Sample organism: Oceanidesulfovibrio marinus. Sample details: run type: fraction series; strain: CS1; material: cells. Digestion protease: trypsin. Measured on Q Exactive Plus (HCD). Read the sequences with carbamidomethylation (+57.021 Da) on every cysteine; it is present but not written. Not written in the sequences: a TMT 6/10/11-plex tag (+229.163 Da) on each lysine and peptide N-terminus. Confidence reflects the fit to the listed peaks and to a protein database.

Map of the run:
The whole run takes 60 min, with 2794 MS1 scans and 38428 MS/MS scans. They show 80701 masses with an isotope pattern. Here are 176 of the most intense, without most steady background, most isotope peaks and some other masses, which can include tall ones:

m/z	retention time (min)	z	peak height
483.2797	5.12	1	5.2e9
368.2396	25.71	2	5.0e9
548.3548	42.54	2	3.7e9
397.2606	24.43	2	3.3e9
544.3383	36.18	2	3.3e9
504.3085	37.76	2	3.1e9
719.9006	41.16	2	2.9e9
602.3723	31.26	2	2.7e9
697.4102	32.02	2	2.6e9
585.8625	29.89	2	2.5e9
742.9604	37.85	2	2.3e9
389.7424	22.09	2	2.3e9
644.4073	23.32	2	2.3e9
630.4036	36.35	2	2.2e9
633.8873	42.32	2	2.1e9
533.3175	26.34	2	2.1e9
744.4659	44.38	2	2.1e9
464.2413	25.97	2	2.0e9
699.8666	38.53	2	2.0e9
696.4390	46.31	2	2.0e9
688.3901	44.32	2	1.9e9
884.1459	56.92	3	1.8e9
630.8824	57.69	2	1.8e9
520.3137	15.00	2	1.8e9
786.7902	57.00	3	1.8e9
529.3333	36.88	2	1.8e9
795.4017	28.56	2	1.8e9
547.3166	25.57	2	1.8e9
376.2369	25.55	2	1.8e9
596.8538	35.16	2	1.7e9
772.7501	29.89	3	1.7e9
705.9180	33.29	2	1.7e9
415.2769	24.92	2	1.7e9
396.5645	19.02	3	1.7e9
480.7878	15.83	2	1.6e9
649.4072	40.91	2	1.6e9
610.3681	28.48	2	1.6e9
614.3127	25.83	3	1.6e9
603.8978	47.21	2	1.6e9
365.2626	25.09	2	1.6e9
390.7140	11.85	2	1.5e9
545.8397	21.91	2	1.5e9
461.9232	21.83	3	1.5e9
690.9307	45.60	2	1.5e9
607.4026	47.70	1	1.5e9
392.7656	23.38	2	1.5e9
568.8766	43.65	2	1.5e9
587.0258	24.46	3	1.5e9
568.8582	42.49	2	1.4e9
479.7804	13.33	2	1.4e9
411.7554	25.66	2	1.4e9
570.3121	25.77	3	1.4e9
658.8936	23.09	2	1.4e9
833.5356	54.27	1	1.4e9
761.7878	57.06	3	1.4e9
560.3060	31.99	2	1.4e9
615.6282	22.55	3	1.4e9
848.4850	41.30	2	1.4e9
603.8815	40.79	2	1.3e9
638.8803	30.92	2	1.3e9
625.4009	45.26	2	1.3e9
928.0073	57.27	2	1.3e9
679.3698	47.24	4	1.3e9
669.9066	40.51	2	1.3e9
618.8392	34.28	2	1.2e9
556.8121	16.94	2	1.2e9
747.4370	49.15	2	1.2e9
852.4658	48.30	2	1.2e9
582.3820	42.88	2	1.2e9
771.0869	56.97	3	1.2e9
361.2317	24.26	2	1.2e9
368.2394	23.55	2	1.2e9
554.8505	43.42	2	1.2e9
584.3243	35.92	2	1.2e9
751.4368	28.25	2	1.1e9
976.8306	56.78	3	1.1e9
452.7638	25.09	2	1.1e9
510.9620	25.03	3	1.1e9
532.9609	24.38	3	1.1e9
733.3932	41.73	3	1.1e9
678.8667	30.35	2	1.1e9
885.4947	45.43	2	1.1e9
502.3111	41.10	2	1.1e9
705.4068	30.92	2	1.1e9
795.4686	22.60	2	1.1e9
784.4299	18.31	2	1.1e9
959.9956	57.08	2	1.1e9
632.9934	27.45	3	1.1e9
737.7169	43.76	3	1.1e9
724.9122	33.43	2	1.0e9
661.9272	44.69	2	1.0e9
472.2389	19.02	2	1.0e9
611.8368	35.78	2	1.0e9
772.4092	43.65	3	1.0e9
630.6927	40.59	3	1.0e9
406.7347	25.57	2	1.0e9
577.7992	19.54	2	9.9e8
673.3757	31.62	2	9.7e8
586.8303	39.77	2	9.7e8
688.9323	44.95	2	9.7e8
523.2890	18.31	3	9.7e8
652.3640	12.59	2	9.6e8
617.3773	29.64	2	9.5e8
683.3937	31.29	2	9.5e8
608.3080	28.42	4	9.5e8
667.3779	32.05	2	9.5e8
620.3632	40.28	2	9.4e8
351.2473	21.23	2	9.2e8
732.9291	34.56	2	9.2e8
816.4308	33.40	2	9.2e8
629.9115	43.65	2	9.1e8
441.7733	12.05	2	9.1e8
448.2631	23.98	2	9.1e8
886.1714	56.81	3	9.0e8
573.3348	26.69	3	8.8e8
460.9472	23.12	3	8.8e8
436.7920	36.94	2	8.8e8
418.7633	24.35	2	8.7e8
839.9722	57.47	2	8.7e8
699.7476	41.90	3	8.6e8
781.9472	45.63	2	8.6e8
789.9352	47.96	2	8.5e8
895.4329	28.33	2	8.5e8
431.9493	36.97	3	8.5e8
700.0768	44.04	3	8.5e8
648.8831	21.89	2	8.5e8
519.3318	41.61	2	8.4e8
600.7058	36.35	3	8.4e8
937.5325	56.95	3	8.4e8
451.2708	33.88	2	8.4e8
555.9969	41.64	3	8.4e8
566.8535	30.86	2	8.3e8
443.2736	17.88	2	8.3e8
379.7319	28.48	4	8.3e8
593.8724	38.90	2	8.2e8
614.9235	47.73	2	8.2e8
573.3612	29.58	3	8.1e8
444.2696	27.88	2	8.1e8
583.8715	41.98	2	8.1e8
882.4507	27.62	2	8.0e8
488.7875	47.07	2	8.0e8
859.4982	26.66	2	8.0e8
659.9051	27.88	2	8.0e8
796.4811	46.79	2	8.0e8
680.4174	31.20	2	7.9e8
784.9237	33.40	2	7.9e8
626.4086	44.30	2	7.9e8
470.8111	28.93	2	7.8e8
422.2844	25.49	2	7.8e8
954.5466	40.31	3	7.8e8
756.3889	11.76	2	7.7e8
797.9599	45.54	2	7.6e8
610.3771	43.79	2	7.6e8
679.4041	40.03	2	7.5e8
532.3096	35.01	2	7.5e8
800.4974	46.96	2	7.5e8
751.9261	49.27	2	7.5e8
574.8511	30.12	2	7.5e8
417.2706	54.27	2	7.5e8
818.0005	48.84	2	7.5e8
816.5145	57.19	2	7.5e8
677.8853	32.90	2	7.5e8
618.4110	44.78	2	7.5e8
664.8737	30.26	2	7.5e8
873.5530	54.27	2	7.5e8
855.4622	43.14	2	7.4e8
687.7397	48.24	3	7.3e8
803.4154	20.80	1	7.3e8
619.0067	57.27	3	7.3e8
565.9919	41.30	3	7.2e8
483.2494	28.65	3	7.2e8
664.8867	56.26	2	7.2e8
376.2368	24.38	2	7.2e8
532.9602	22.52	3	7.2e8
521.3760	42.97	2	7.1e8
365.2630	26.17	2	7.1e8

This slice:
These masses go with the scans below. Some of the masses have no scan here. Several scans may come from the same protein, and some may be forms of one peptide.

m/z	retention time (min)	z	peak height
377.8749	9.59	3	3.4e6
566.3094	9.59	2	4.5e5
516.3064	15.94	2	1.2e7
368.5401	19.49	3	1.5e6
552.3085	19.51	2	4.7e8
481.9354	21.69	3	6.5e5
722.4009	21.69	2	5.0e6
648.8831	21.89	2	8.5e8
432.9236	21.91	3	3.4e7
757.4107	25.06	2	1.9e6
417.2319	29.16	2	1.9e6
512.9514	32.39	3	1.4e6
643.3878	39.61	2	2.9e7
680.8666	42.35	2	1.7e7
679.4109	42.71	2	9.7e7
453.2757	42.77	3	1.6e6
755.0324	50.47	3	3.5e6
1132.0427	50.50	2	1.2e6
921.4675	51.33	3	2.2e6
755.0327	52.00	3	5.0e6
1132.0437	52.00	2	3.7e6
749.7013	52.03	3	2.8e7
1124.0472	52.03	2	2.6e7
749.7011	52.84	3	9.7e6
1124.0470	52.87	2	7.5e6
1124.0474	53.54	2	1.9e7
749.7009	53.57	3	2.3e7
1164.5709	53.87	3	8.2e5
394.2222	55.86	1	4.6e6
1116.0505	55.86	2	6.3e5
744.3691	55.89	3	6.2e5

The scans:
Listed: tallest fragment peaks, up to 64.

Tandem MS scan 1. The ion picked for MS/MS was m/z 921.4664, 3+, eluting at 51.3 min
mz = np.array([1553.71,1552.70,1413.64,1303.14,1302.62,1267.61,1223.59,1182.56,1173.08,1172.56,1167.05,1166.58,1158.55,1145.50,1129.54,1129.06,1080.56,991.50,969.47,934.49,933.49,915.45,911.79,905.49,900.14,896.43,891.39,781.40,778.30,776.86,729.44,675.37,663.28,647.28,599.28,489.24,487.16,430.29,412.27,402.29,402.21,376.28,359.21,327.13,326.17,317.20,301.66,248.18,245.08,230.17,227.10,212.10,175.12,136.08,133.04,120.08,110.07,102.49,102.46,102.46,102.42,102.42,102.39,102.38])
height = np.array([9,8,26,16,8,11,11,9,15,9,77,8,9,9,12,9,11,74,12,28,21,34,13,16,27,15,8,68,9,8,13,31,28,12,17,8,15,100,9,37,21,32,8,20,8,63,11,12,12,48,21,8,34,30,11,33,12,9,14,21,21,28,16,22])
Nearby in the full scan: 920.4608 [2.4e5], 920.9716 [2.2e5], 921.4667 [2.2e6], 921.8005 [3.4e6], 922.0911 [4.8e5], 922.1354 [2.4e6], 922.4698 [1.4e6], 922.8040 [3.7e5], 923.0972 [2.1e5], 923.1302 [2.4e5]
Candidate peptides:
#1 SIPGGYEFIRPSGFEDFQSPFR (90%)
Peaks accounted for:
immonium F: 120.08
immonium Y: 136.08
y(1): 175.12
PGG internal: 212.10
whole tag: 230.17
ED internal: 245.08
b(1): 317.20
y(3)-NH3: 402.21
a(2): 402.29
b(2)-H2O: 412.27
b(2): 430.29
y(4)-NH3: 489.24
b(10) 2+: 675.37
y(13)-NH3 2+: 776.86
y(6): 781.40
y(7): 896.43
a(7): 905.49
y(15) 2+: 915.45
b(7): 933.49
b(16) 2+: 991.50
b(8): 1080.56
b(18) 2+: 1129.06
y(20)-NH3 2+: 1158.55
y(20) 2+: 1167.05
y(21) 2+: 1223.59
y(12): 1413.64

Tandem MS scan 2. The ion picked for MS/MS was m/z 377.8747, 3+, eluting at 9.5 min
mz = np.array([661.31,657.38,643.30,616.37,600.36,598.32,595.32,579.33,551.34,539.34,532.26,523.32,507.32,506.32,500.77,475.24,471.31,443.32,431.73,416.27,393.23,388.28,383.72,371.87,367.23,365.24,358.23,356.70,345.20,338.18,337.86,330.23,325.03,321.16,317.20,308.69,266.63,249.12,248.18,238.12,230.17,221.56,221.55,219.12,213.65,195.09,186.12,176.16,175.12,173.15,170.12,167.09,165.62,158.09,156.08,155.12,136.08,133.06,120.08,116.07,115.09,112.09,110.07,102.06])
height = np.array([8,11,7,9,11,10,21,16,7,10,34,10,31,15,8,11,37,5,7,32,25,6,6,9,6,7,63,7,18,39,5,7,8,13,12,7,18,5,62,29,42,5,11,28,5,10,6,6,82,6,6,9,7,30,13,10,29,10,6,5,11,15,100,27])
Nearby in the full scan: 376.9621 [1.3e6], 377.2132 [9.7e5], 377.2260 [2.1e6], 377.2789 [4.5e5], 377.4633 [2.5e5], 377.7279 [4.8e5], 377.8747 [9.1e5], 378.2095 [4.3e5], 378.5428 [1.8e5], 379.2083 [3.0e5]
Candidate peptides:
#1 QLEGHYR (99%)
Peaks accounted for:
immonium E: 102.06
immonium H: 110.07
immonium R-NH3: 112.09
immonium Y: 136.08
y(1)-NH3: 158.09
GH-CO internal: 167.09
y(1): 175.12
GH internal: 195.09
whole tag: 230.17
y(3) 2+: 238.12
y(4) 2+: 266.63
y(2)-NH3: 321.16
a(1): 330.23
y(2): 338.18
b(1): 358.23
precursor-H2O 3+: 371.87
a(2): 443.32
b(2): 471.31
y(3): 475.24
y(4): 532.26
b(3): 600.36
y(5)-H2O: 643.30
b(4): 657.38
y(5): 661.31

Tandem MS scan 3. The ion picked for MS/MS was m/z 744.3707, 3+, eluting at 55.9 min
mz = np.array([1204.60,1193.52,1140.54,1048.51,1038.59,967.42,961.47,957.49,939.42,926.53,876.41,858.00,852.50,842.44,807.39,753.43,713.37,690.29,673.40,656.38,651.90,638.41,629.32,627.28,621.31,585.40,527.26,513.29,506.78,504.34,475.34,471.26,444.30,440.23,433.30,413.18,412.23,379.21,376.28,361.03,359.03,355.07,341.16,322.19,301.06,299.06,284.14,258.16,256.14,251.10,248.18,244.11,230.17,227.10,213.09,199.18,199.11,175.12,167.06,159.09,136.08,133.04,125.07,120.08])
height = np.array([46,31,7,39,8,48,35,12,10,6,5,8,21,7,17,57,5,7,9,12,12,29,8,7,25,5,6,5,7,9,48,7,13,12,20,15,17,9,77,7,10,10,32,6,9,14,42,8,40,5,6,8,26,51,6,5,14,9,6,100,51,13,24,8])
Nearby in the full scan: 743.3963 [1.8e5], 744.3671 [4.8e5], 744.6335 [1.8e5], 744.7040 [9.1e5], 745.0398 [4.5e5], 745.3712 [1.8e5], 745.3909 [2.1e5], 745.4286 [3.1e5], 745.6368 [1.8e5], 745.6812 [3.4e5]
Candidate peptides:
#1 FEDWCPEWVDYVK (99%)
Peaks accounted for:
immonium F: 120.08
immonium C(cam): 133.04
immonium Y: 136.08
immonium W: 159.09
PE-CO internal: 199.11
PE internal: 227.10
whole tag: 230.17
y(1): 376.28
PEW internal: 413.18
y(2): 475.34
b(3): 621.31
PEWVD internal: 627.28
y(3): 638.41
y(4): 753.43
b(4): 807.39
y(5): 852.50
a(5): 939.42
b(5): 967.42
y(6): 1038.59
b(7): 1193.52

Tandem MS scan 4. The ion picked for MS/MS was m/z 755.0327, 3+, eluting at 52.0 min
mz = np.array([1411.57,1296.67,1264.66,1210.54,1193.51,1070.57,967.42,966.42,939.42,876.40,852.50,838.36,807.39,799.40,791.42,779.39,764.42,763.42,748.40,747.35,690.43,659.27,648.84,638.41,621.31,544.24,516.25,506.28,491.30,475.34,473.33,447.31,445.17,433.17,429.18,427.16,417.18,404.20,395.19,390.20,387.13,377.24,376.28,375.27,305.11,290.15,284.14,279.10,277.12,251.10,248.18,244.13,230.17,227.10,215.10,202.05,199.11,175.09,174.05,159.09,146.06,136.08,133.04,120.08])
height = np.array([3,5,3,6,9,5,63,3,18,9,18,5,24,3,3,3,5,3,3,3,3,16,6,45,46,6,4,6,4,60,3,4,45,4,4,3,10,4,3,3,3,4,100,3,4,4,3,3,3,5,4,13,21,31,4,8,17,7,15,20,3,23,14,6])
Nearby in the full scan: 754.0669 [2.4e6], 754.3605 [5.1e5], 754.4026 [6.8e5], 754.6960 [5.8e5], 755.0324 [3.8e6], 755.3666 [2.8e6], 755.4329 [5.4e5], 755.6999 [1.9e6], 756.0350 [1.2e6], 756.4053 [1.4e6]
Against scan 3, the neutral mass is about 31.99 Da heavier. Shared peaks include scan 3's b(3), b(4), b(5), b(7), y(1), y(2), y(3) and y(5). Moved by the same mass: that scan's y(6) to 1070.57.
Candidate peptides:
#1 FEDWCPEW[+31.9898]VDYVK (90%)
Peaks accounted for:
immonium F: 120.08
immonium C(cam): 133.04
immonium Y: 136.08
immonium W: 159.09
PE-CO internal: 199.11
VD internal: 215.10
PE internal: 227.10
whole tag: 230.17
DY-CO internal: 251.10
DY internal: 279.10
y(1): 376.28
b(1): 377.24
CPE internal: 387.13
PEW[+31.9898]-H2O internal: 427.16
W[+31.9898]VD internal: 433.17
PEW[+31.9898] internal: 445.17
y(2): 475.34
b(2): 506.28
PEW[+31.9898]V internal: 544.24
b(3): 621.31
y(3): 638.41
y(8) 2+: 648.84
PEW[+31.9898]VD internal: 659.27
a(4): 779.39
b(4): 807.39
y(5): 852.50
a(5): 939.42
b(5): 967.42
y(6): 1070.57
b(7): 1193.51
y(8): 1296.67
b(8): 1411.57

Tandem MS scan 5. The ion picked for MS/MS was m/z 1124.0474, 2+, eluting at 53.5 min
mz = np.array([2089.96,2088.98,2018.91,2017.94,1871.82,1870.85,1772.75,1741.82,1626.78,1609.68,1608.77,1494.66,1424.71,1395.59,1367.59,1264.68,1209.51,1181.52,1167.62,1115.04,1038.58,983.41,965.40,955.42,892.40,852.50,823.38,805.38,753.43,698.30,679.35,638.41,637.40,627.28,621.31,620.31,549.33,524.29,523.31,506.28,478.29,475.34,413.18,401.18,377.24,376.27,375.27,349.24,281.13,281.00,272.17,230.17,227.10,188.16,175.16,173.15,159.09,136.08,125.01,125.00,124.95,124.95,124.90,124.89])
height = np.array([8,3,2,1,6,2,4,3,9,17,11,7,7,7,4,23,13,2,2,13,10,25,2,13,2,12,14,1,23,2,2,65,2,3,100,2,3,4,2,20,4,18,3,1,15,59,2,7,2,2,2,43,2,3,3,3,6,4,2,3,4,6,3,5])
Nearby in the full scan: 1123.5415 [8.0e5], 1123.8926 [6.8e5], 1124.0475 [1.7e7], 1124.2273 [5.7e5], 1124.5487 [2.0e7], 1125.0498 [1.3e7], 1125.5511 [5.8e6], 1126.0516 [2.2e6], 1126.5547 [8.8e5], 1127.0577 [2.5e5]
Compared with scan 3, this peptide measures about 15.99 Da heavier. Recurring here: that scan's b(3), y(1), y(2), y(3), y(4), y(5) and y(6). Moved by the same mass: that scan's b(4) to 823.38, b(5) to 983.41, b(7) to 1209.51.
Candidate peptides:
#1 FEDW[+15.9949]CPEWVDYVK (90%)
Peaks accounted for:
immonium Y: 136.08
immonium W: 159.09
PE internal: 227.10
whole tag: 230.17
a(1): 349.24
y(1): 376.27
b(1): 377.24
WVD internal: 401.18
PEW internal: 413.18
y(2): 475.34
a(2): 478.29
b(2): 506.28
b(3): 621.31
PEWVD internal: 627.28
y(3): 638.41
y(4): 753.43
b(4): 823.38
y(5): 852.50
a(5): 955.42
b(5)-H2O: 965.40
b(5): 983.41
y(6): 1038.58
precursor-H2O 2+: 1115.04
y(7): 1167.62
a(7): 1181.52
b(7): 1209.51
y(8): 1264.68
a(8): 1367.59
b(8): 1395.59
y(9): 1424.71
b(9): 1494.66
y(10)-H2O: 1608.77
b(10): 1609.68
y(10): 1626.78
y(11): 1741.82
b(11): 1772.75
y(12): 1870.85
b(12): 1871.82

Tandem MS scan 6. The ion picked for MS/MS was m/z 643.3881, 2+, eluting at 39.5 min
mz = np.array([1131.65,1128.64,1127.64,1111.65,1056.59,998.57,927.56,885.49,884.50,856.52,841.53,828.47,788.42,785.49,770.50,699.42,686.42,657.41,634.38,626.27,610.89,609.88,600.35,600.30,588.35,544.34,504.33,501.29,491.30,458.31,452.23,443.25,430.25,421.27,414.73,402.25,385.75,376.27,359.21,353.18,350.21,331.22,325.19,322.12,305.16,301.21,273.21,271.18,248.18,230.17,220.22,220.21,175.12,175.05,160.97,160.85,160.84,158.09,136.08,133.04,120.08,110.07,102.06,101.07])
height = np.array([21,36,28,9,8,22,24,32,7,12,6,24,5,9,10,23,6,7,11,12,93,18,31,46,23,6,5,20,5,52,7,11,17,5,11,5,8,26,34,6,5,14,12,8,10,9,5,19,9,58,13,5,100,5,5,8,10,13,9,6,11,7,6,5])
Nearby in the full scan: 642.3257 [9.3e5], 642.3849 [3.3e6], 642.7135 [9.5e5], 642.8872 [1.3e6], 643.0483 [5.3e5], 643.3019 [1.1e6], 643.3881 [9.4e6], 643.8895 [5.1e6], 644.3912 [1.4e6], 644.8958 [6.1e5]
Candidate peptides:
#1 EAAVVEGLIR (99%)
Peaks accounted for:
immonium E: 102.06
y(1)-NH3: 158.09
y(1): 175.12
whole tag: 230.17
y(2)-NH3: 271.18
a(1): 331.22
b(1): 359.21
a(2): 402.25
b(2): 430.25
y(4): 458.31
b(3): 501.29
b(4): 600.35
precursor-H2O 2+: 634.38
y(6): 686.42
b(5): 699.42
y(7): 785.49
b(6): 828.47
y(8): 856.52
b(7): 885.49
y(9): 927.56
b(8): 998.57
b(9): 1111.65

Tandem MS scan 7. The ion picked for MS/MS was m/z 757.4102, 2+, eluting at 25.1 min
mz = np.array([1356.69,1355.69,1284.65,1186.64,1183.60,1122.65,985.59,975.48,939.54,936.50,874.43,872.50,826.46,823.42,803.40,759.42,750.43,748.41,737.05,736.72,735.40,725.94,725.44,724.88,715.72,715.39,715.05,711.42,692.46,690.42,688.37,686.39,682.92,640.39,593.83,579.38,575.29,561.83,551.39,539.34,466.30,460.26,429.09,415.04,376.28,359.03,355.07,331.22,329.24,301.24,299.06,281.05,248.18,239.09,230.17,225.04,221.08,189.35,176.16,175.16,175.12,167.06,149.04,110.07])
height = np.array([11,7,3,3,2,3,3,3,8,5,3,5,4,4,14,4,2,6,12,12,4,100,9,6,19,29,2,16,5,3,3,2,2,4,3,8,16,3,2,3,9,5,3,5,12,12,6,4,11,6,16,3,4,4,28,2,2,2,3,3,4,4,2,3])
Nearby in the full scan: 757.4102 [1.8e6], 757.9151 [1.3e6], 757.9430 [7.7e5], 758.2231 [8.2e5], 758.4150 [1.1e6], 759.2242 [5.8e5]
Candidate peptides:
#1 TEDIDATYK (99%)
Peaks accounted for:
whole tag: 230.17
b(1): 331.22
y(1): 376.28
b(2): 460.26
y(2): 539.34
b(3): 575.29
y(3): 640.39
b(4): 688.37
y(4): 711.42
precursor-H2O 2+: 748.41
b(5): 803.40
y(5): 826.46
b(6): 874.43
y(6): 939.54
b(7): 975.48
y(8): 1183.60
Probable second peptide in the scan: VHILGEM[+15.9949]NK [z=2] - b(2) 466.30, b(3) 579.38, b(4) 692.46, y(5) 823.42, y(6) 936.50, y(8) 1186.64

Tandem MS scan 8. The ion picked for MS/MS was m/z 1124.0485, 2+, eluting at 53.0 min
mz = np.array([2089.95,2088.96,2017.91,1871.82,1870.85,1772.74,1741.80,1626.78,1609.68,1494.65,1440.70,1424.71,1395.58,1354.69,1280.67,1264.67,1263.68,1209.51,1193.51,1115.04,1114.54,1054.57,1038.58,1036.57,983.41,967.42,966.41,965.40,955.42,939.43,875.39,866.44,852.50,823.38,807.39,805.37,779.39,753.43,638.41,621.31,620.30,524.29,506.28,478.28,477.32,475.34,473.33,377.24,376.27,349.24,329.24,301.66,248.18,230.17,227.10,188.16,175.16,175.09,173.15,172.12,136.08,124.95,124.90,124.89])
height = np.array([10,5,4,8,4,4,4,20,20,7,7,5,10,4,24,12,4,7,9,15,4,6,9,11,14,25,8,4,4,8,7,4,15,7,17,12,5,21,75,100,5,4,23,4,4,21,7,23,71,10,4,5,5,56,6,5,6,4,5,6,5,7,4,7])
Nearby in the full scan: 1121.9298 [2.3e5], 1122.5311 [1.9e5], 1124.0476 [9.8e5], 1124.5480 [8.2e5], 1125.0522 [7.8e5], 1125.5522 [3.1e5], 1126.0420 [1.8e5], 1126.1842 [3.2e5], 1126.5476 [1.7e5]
The same precursor as scan 5. A modification may sit on another residue here, which would move the fragments between the two sites. Recurring here: scan 5's y(1), y(2), y(3), y(4), y(5), y(10), y(11) and y(12).
Candidate peptides:
#1 FEDWCPEW[+15.9949]VDYVK (60%)
#2 FEDW[+15.9949]CPEWVDYVK (10%)
#3 none of these (30%)
The peaks do not settle the modification site.
Peaks accounted for (first sequence):
immonium Y: 136.08
PE internal: 227.10
whole tag: 230.17
a(1): 349.24
y(1): 376.27
b(1): 377.24
y(2): 475.34
a(2): 478.28
b(2): 506.28
b(3): 621.31
y(3): 638.41
y(4): 753.43
a(4): 779.39
b(4): 807.39
y(5): 852.50
a(5): 939.43
b(5): 967.42
y(6)-H2O: 1036.57
y(6): 1054.57
precursor-H2O 2+: 1115.04
b(7): 1193.51
y(8): 1280.67
b(8): 1395.58
y(9): 1440.70
b(9): 1494.65
b(10): 1609.68
y(10): 1626.78
y(11): 1741.80
b(11): 1772.74
y(12): 1870.85
b(12): 1871.82

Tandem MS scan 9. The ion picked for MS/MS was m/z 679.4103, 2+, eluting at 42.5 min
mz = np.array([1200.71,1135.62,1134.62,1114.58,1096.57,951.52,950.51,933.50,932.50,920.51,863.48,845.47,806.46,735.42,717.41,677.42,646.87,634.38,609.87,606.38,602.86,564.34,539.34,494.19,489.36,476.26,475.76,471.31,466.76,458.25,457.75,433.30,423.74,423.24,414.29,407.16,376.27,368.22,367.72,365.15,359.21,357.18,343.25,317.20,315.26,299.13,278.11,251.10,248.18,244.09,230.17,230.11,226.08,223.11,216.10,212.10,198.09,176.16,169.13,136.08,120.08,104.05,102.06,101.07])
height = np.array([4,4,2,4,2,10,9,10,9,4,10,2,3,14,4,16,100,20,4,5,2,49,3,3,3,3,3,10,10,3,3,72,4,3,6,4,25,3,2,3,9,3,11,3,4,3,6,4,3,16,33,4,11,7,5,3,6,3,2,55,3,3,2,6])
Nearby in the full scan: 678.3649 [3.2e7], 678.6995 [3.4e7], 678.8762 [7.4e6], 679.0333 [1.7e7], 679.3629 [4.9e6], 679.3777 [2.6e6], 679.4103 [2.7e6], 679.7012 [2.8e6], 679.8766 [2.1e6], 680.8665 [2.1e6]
Candidate peptides:
#1 LETFVYK (90%)
Peaks accounted for:
immonium E: 102.06
immonium F: 120.08
immonium Y: 136.08
whole tag: 230.17
a(1): 315.26
b(1): 343.25
y(1): 376.27
y(2): 539.34
Probable second peptide in the scan: IAGYTQSYNELMGK [z=3] - b(2) 414.29, y(2) 433.30, b(3) 471.31, y(3) 564.34, b(4) 634.38, y(4) 677.42, b(5) 735.42, y(5) 806.46, b(6) 863.48, y(6) 920.51, b(7) 950.51

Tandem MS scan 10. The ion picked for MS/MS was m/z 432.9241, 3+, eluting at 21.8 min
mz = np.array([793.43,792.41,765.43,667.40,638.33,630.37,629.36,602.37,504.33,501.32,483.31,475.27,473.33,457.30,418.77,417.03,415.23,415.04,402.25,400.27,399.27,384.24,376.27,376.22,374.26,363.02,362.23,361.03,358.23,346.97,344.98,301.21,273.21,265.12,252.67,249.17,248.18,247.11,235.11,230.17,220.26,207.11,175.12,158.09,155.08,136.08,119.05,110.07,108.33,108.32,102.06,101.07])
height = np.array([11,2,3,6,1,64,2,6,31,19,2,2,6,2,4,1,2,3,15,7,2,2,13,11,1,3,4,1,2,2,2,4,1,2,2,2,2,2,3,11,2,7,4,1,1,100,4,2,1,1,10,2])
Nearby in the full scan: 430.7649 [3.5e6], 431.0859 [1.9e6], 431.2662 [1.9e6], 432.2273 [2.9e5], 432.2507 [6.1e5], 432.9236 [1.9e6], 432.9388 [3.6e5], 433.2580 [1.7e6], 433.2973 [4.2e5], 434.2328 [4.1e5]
Candidate peptides:
#1 ATVEYAGK (99%)
Peaks accounted for:
immonium E: 102.06
immonium Y: 136.08
YA-CO internal: 207.11
whole tag: 230.17
YA internal: 235.11
y(3) 2+: 252.67
a(1): 273.21
b(1): 301.21
a(2): 374.26
y(1): 376.27
b(2)-H2O: 384.24
b(2): 402.25
a(3): 473.33
b(3)-H2O: 483.31
b(3): 501.32
y(3): 504.33
a(4): 602.37
b(4): 630.37
y(4): 667.40
a(5): 765.43
b(5): 793.43

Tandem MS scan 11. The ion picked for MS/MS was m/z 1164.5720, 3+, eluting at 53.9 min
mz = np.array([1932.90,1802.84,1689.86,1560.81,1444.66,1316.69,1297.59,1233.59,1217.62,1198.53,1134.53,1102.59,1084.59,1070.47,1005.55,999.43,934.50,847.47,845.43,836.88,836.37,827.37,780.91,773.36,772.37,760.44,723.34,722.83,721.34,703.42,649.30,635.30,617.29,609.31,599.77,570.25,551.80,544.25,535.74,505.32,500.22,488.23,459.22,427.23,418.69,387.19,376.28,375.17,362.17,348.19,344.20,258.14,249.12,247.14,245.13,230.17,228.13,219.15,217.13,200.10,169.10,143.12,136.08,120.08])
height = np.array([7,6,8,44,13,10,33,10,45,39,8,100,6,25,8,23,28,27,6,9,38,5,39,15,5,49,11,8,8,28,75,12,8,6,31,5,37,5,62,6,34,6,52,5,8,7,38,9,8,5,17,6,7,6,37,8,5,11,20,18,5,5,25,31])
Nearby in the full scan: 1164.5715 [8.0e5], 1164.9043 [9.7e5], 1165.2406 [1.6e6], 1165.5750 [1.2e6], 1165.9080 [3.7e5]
Candidate peptides:
#1 M[+15.9949]SQEDYAQVFTSGIEPFVDPASSGPTEK (99%)
Peaks accounted for:
immonium F: 120.08
immonium Y: 136.08
PA internal: 169.10
AQ internal: 200.10
PF-CO internal: 217.13
VF-CO internal: 219.15
QV internal: 228.13
whole tag: 230.17
PF internal: 245.13
VF internal: 247.14
FT internal: 249.12
SGI internal: 258.14
PFV internal: 344.20
VFT internal: 348.19
FVD internal: 362.17
y(1): 376.28
SGIE internal: 387.19
PFVD internal: 459.22
y(2): 505.32
y(9) 2+: 551.80
y(10) 2+: 609.31
y(4): 703.42
b(4): 721.34
y(5): 760.44
b(5)-CH4SO: 772.37
y(13) 2+: 780.91
b(5): 836.37
y(14) 2+: 845.43
y(6): 847.47
y(7): 934.50
b(6): 999.43
y(8): 1005.55
b(7): 1070.47
y(9)-H2O: 1084.59
y(9): 1102.59
b(8)-CH4SO: 1134.53
b(8): 1198.53
y(10): 1217.62
b(9)-CH4SO: 1233.59
b(9): 1297.59
y(11): 1316.69
b(10): 1444.66
y(13): 1560.81
y(14): 1689.86
b(14): 1802.84

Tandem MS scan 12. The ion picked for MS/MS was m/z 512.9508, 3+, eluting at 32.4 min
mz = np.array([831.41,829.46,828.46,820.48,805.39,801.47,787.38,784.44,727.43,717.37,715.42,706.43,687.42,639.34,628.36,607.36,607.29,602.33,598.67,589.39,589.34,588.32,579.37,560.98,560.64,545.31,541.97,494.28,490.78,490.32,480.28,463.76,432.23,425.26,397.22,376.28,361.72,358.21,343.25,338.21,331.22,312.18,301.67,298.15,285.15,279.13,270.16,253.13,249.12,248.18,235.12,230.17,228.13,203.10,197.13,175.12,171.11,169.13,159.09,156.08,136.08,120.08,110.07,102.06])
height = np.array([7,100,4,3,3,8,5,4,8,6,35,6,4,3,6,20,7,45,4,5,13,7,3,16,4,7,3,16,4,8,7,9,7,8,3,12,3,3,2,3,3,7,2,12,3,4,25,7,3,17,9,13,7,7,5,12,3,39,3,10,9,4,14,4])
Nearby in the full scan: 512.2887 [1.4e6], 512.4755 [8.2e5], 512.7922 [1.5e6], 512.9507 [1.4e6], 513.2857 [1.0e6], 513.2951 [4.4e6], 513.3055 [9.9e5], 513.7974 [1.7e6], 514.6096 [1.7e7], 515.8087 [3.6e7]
Candidate peptides:
#1 TYLVNEYIHR (99%)
Peaks accounted for:
immonium E: 102.06
immonium H: 110.07
immonium Y: 136.08
y(1): 175.12
whole tag: 230.17
y(2): 312.18
b(1): 331.22
y(3): 425.26
b(2): 494.28
a(3): 579.37
y(4): 588.32
b(3): 607.36
b(4): 706.43
y(5): 717.37
b(5): 820.48
y(6): 831.41

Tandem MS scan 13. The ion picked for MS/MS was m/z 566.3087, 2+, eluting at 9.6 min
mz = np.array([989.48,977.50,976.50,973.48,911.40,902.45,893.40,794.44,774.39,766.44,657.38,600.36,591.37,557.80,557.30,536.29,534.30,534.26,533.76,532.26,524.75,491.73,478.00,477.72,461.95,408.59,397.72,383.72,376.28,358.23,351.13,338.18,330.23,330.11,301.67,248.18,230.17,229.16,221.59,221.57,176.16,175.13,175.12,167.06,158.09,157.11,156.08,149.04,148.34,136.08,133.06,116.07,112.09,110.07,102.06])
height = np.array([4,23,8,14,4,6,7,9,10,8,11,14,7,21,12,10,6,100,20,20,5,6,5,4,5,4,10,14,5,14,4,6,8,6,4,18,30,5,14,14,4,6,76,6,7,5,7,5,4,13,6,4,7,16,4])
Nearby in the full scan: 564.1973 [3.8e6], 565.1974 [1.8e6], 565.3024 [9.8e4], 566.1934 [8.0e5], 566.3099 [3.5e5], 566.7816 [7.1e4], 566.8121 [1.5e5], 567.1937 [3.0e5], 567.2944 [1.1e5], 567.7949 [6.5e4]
Same neutral mass as scan 2, at another charge and at about the same time. Recurring here: that scan's b(1), b(3), b(4), y(1), y(2) and y(4).
Candidate peptides:
#1 QLEGHYR (95%)
Peaks accounted for:
immonium E: 102.06
immonium H: 110.07
immonium R-NH3: 112.09
immonium Y: 136.08
y(1)-H2O: 157.11
y(1)-NH3: 158.09
y(1): 175.12
whole tag: 230.17
a(1): 330.23
y(2): 338.18
b(1): 358.23
b(5) 2+: 397.72
y(4): 532.26
precursor-H2O 2+: 557.30
precursor-NH3 2+: 557.80
b(3): 600.36
b(4): 657.38
a(5): 766.44
y(6): 774.39
b(5): 794.44

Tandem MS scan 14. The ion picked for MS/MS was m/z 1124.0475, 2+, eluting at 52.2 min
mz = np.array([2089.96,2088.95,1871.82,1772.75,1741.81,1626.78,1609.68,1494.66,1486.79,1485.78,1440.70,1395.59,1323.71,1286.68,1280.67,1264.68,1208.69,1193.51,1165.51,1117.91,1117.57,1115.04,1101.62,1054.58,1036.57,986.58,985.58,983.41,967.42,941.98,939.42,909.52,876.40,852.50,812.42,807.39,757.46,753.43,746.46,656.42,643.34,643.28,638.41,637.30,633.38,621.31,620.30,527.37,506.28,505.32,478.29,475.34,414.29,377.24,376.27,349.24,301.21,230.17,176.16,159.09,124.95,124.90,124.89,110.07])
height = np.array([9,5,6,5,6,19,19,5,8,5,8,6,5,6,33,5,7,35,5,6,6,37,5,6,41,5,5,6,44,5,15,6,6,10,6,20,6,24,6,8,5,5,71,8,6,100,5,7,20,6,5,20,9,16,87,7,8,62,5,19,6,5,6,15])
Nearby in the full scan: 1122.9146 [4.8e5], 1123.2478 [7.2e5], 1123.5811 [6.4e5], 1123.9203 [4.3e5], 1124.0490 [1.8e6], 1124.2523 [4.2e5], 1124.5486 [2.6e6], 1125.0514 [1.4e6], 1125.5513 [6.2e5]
Same precursor as scan 5. A modification may sit on another residue here, which would move the fragments between the two sites. The peaks in common include that scan's b(12), y(1), y(2), y(3), y(4), y(5), y(10) and y(11).
Candidate peptides:
#1 FEDWCPEW[+15.9949]VDYVK (90%)
Peaks accounted for:
immonium W: 159.09
whole tag: 230.17
a(1): 349.24
y(1): 376.27
b(1): 377.24
y(2): 475.34
a(2): 478.29
b(2): 506.28
b(3): 621.31
y(3): 638.41
PEW[+15.9949]VD internal: 643.28
y(4): 753.43
b(4): 807.39
y(5): 852.50
a(5): 939.42
b(5): 967.42
y(6)-H2O: 1036.57
y(6): 1054.58
precursor-H2O 2+: 1115.04
b(7): 1193.51
y(8): 1280.67
b(8): 1395.59
y(9): 1440.70
b(9): 1494.66
b(10): 1609.68
y(10): 1626.78
y(11): 1741.81
b(11): 1772.75
b(12): 1871.82

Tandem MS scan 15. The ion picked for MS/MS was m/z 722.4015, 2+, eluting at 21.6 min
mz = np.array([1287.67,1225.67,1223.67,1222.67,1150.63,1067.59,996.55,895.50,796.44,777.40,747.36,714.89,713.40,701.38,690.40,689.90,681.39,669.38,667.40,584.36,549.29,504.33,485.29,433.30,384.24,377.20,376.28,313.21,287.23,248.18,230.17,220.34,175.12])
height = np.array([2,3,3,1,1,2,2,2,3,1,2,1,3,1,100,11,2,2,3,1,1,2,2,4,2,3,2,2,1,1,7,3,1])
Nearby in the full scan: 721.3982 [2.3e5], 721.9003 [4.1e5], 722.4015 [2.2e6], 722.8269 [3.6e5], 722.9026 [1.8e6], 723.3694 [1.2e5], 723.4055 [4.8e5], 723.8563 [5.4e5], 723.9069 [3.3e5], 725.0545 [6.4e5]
Against scan 10, the neutral mass is about 147.04 Da heavier. Shared peaks include scan 10's y(1), y(3) and y(4). Shifted by that mass: scan 10's b(2) to 549.29 (b(3) here), b(4) to 777.40 (b(5) here).
Candidate peptides:
#1 M[+15.9949]ATVEYAGK (99%)
Peaks accounted for:
whole tag: 230.17
y(1): 376.28
b(1): 377.20
b(2)-CH4SO: 384.24
y(2): 433.30
b(3)-CH4SO: 485.29
y(3): 504.33
b(3): 549.29
b(4)-CH4SO: 584.36
y(4): 667.40
precursor-CH4SO 2+: 690.40
b(5)-CH4SO: 713.40
b(5): 777.40
y(5): 796.44
y(6): 895.50
y(7): 996.55
y(8): 1067.59

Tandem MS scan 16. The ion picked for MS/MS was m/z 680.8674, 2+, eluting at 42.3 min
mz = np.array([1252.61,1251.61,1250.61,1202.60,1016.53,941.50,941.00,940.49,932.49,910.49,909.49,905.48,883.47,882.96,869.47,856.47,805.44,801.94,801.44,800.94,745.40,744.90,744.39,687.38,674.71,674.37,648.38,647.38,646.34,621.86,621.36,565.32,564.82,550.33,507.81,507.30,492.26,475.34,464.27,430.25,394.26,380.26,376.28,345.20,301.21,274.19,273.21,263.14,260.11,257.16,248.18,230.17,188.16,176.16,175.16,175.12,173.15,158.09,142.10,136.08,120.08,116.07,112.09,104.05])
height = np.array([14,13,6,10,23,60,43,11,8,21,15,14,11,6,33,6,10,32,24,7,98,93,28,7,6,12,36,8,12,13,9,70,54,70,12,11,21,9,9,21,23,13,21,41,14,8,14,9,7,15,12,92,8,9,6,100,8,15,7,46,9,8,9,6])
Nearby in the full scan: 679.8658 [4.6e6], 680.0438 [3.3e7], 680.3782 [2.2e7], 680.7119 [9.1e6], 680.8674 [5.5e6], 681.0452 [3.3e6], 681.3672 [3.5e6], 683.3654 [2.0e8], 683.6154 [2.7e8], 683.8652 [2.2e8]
Candidate peptides:
#1 DFPGPLCLGR (99%)
Peaks accounted for:
immonium R-NH3: 112.09
immonium F: 120.08
y(1)-NH3: 158.09
y(1): 175.12
whole tag: 230.17
b(1): 345.20
a(2): 464.27
b(2): 492.26
b(4): 646.34
b(6): 856.47
y(8): 869.47
y(9): 1016.53

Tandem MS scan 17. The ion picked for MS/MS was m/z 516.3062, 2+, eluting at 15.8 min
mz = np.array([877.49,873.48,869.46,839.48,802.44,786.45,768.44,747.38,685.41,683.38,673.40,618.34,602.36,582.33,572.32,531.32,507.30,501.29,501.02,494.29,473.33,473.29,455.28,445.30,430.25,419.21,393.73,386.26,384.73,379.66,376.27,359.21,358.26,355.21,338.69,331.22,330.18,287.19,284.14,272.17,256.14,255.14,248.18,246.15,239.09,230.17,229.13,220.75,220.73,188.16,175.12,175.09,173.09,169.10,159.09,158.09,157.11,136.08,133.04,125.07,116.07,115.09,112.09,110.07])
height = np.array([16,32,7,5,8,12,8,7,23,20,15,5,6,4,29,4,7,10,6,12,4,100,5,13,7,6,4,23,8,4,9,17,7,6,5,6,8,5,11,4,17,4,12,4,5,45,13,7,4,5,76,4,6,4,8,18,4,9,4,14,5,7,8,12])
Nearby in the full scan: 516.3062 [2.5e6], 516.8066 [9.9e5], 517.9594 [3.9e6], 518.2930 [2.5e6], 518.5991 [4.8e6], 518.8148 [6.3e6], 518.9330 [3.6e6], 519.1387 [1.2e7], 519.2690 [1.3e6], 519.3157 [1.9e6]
Candidate peptides:
#1 EAAALTAR (99%)
Peaks accounted for:
immonium R-NH3: 112.09
y(1)-H2O: 157.11
y(1)-NH3: 158.09
TA internal: 173.09
y(1): 175.12
y(2)-NH3: 229.13
whole tag: 230.17
y(2): 246.15
y(3)-NH3: 330.18
a(1): 331.22
b(1): 359.21
b(2): 430.25
a(3): 473.29
b(3): 501.29
precursor-H2O 2+: 507.30
y(5): 531.32
b(4): 572.32
y(6): 602.36
y(7): 673.40
b(5): 685.41
b(6)-H2O: 768.44
b(6): 786.45
b(7)-H2O: 839.48

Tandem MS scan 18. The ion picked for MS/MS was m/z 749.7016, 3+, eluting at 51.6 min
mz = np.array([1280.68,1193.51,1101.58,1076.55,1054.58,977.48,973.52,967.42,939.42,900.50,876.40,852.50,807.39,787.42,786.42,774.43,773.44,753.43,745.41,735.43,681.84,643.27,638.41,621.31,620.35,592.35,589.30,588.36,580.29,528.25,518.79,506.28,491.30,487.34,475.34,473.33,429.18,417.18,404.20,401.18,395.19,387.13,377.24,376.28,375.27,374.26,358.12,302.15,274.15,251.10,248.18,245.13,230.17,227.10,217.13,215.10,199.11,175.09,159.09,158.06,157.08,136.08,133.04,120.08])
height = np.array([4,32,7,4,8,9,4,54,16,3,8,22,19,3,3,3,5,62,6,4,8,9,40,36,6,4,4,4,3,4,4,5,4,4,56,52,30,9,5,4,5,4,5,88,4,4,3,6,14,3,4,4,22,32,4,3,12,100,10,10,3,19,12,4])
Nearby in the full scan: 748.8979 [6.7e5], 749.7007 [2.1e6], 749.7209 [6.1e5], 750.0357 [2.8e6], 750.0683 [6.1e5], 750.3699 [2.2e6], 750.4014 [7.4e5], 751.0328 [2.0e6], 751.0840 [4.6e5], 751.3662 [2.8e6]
The same neutral mass as scan 14, at another charge. Recurring here: scan 14's b(7), y(1), y(2), y(3), y(4), y(5), y(6) and y(8).
Candidate peptides:
#1 FEDWCPEW[+15.9949]VDYVK (90%)
Peaks accounted for:
immonium F: 120.08
immonium C(cam): 133.04
immonium Y: 136.08
immonium W: 159.09
PE-CO internal: 199.11
VD internal: 215.10
PE internal: 227.10
whole tag: 230.17
W[+15.9949]V-CO internal: 274.15
W[+15.9949]V internal: 302.15
y(1): 376.28
b(1): 377.24
CPE internal: 387.13
W[+15.9949]VD internal: 417.18
PEW[+15.9949] internal: 429.18
y(2): 475.34
b(2): 506.28
y(6)-H2O 2+: 518.79
PEW[+15.9949]V internal: 528.25
b(3): 621.31
y(3): 638.41
PEW[+15.9949]VD internal: 643.27
y(4)-H2O: 735.43
y(4): 753.43
b(4): 807.39
y(5): 852.50
a(5): 939.42
b(5): 967.42
y(6): 1054.58
b(7): 1193.51
y(8): 1280.68

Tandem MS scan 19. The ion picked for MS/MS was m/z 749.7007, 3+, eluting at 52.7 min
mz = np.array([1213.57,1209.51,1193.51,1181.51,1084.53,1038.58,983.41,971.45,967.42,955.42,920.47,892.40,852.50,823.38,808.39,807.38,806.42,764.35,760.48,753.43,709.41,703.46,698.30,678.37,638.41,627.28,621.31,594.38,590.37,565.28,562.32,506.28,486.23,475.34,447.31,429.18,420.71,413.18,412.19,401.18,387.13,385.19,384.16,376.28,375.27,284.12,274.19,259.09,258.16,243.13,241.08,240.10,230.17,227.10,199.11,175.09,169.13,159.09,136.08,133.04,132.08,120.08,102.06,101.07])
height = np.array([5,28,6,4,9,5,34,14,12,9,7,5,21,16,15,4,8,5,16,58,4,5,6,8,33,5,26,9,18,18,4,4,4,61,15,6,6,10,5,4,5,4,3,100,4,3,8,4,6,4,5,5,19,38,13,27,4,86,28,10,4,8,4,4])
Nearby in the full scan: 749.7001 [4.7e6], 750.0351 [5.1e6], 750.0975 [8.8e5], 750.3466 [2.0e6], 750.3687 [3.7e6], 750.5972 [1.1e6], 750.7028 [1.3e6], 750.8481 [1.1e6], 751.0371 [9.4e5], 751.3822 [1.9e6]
Same neutral mass as scan 5, at another charge. The peaks in common include that scan's b(5), b(7), y(1), y(2), y(3), y(4), y(5) and y(6).
Candidate peptides:
#1 FEDW[+15.9949]CPEWVDYVK (75%)
#2 none of these (25%)
Peaks accounted for:
immonium E: 102.06
immonium F: 120.08
immonium C(cam): 133.04
immonium Y: 136.08
immonium W: 159.09
PE-CO internal: 199.11
PE internal: 227.10
whole tag: 230.17
y(1): 376.28
CPE internal: 387.13
WVD internal: 401.18
PEW internal: 413.18
y(2): 475.34
b(2): 506.28
b(3): 621.31
PEWVD internal: 627.28
y(3): 638.41
y(4): 753.43
b(4): 823.38
y(5): 852.50
a(5): 955.42
b(5): 983.41
y(6): 1038.58
a(7): 1181.51
b(7): 1209.51

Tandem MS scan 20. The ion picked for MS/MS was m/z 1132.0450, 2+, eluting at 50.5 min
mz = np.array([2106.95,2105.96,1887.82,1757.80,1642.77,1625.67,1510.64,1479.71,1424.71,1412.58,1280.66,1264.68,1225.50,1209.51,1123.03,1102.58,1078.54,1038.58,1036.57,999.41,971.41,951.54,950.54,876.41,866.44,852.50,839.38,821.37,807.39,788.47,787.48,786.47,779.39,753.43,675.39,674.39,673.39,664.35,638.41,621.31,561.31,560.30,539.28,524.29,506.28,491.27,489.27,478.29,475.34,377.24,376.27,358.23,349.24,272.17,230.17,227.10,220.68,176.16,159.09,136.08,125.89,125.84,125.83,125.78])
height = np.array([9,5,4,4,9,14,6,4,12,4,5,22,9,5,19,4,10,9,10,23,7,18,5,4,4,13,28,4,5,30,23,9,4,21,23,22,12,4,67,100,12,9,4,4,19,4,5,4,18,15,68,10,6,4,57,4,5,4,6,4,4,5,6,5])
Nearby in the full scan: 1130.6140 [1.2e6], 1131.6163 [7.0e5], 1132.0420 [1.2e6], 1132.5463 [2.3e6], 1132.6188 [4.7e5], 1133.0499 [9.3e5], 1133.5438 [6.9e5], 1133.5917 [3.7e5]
Same neutral mass as scan 4, in a different charge state. A modification may sit on another residue here, which would move the fragments between the two sites. Shared peaks include scan 4's b(1), b(2), b(3), y(1), y(2), y(3) and y(5).
Candidate peptides:
#1 FEDW[+31.9898]CPEWVDYVK (90%)
Peaks accounted for:
immonium Y: 136.08
immonium W: 159.09
PE internal: 227.10
whole tag: 230.17
a(1): 349.24
y(1): 376.27
b(1): 377.24
y(2): 475.34
a(2): 478.29
b(2): 506.28
b(3): 621.31
y(3): 638.41
y(4): 753.43
b(4)-H2O: 821.37
b(4): 839.38
y(5): 852.50
a(5): 971.41
b(5): 999.41
y(6): 1038.58
precursor-H2O 2+: 1123.03
b(7): 1225.50
y(8): 1264.68
y(9): 1424.71
b(9): 1510.64
b(10): 1625.67
y(10): 1642.77
y(11): 1757.80

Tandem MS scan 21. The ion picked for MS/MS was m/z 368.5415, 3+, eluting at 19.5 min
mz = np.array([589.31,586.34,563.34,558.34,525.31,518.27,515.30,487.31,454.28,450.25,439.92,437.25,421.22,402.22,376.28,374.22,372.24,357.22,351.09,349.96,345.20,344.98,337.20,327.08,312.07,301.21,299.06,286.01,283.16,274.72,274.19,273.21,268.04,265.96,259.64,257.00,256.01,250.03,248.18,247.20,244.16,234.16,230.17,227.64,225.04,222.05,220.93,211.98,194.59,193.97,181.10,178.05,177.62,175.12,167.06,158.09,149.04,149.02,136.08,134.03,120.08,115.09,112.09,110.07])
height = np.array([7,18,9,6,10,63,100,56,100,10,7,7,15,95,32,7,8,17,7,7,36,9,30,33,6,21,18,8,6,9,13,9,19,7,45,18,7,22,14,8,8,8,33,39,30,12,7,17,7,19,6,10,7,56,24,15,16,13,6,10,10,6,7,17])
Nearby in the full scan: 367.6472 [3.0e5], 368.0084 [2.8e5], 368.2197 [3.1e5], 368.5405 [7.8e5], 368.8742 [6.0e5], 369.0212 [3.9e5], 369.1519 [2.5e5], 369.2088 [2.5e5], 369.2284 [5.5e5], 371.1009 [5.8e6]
Candidate peptides:
#1 N[+0.9840]GIAPM[+15.9949]VR (99%)
Peaks accounted for:
immonium R-NH3: 112.09
y(1)-NH3: 158.09
y(1): 175.12
y(4)-CH4SO 2+: 227.64
whole tag: 230.17
y(4) 2+: 259.64
y(2): 274.19
b(1): 345.20
y(3)-CH4SO: 357.22
a(2): 374.22
b(2): 402.22
y(3): 421.22
y(4)-CH4SO: 454.28
a(3): 487.31
b(3): 515.30
y(4): 518.27
y(5)-CH4SO: 525.31
a(4): 558.34
b(4): 586.34
y(5): 589.31

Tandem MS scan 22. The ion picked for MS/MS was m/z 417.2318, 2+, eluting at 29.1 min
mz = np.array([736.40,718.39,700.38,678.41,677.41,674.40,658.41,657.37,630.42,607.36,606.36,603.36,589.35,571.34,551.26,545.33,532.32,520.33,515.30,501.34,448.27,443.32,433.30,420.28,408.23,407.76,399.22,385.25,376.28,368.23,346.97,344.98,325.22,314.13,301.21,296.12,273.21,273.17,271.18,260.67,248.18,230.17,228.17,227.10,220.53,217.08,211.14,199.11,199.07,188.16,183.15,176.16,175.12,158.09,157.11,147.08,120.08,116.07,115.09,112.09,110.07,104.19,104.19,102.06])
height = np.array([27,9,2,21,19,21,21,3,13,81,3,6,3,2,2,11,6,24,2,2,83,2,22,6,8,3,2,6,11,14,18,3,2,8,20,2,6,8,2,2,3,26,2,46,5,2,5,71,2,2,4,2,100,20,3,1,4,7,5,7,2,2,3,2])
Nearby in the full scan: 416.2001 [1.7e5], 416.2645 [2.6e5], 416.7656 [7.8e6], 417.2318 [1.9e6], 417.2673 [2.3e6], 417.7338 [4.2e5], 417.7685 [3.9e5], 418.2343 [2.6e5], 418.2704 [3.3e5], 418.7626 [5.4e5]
Candidate peptides: no confident match

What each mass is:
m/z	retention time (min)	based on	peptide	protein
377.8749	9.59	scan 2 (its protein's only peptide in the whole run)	QLEGHYR	Amidohydrolase (A0A6P1ZPI1) (rests on one peptide)
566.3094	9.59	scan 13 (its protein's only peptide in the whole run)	QLEGHYR	Amidohydrolase (A0A6P1ZPI1) (rests on one peptide)
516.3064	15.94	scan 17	EAAALTAR	DUF814 domain-containing protein (A0A6P1ZAX1)
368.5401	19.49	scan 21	N[+0.9840]GIAPM[+15.9949]VR	tusE
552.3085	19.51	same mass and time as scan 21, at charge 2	N[+0.9840]GIAPM[+15.9949]VR	tusE
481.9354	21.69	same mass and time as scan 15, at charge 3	M[+15.9949]ATVEYAGK	tusE
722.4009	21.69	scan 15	M[+15.9949]ATVEYAGK	tusE
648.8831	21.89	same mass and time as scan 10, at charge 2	ATVEYAGK	tusE
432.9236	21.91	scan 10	ATVEYAGK	tusE
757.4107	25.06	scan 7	TEDIDATYK	VOC domain-containing protein (A0ABX6NIS8)
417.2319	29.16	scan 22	unlabelled	-
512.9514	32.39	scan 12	TYLVNEYIHR	VOC domain-containing protein (A0ABX6NIS8)
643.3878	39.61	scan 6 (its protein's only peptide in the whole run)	EAAVVEGLIR	MarR family transcriptional regulator (A0ABX6NMK1) (rests on one peptide)
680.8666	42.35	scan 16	DFPGPLCLGR	DUF814 domain-containing protein (A0A6P1ZAX1)
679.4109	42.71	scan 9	LETFVYK	VOC domain-containing protein (A0ABX6NIS8)
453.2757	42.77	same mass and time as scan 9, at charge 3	LETFVYK	VOC domain-containing protein (A0ABX6NIS8)
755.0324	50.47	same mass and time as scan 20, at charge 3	FEDW[+31.9898]CPEWVDYVK	tusE
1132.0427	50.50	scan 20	FEDW[+31.9898]CPEWVDYVK	tusE
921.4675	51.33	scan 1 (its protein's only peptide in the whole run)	SIPGGYEFIRPSGFEDFQSPFR	Uncharacterized protein (A0ABX6NIK6) (rests on one peptide)
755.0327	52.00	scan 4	FEDWCPEW[+31.9898]VDYVK	tusE
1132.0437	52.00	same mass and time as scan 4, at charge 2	FEDWCPEW[+31.9898]VDYVK	tusE
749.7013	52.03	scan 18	FEDWCPEW[+15.9949]VDYVK	tusE
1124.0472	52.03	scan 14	FEDWCPEW[+15.9949]VDYVK	tusE
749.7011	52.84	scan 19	FEDW[+15.9949]CPEWVDYVK (uncertain)	tusE, if the peptide is right
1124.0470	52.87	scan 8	FEDWCPEW[+15.9949]VDYVK (uncertain)	tusE, if the peptide is right
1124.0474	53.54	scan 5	FEDW[+15.9949]CPEWVDYVK	tusE
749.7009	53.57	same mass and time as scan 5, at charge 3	FEDW[+15.9949]CPEWVDYVK	tusE
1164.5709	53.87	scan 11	M[+15.9949]SQEDYAQVFTSGIEPFVDPASSGPTEK	VOC domain-containing protein (A0ABX6NIS8)
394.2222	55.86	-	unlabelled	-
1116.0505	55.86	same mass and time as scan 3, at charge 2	FEDWCPEWVDYVK	tusE
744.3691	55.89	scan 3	FEDWCPEWVDYVK	tusE

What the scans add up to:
- Scans 3, 4, 5, 10, 14, 15, 18, 20 and 21: 4 peptides of Sulfite reductase (tusE, A0A6P1ZFL0). These scans cover residues 1-9, 22-34 and 60-67 of its 105 residues. Scans 8 and 19 may belong here too.
- Scans 7, 9, 11 and 12: 4 peptides of VOC domain-containing protein (E8L03_17185, A0ABX6NIS8). These scans cover residues 111-117, 244-271, 287-295 and 327-336 of its 359 residues.
- Scans 16 and 17: 2 peptides of DUF814 domain-containing protein (DQK91_19960, A0A6P1ZAX1). These scans cover residues 262-271 and 285-292 of its 344 residues.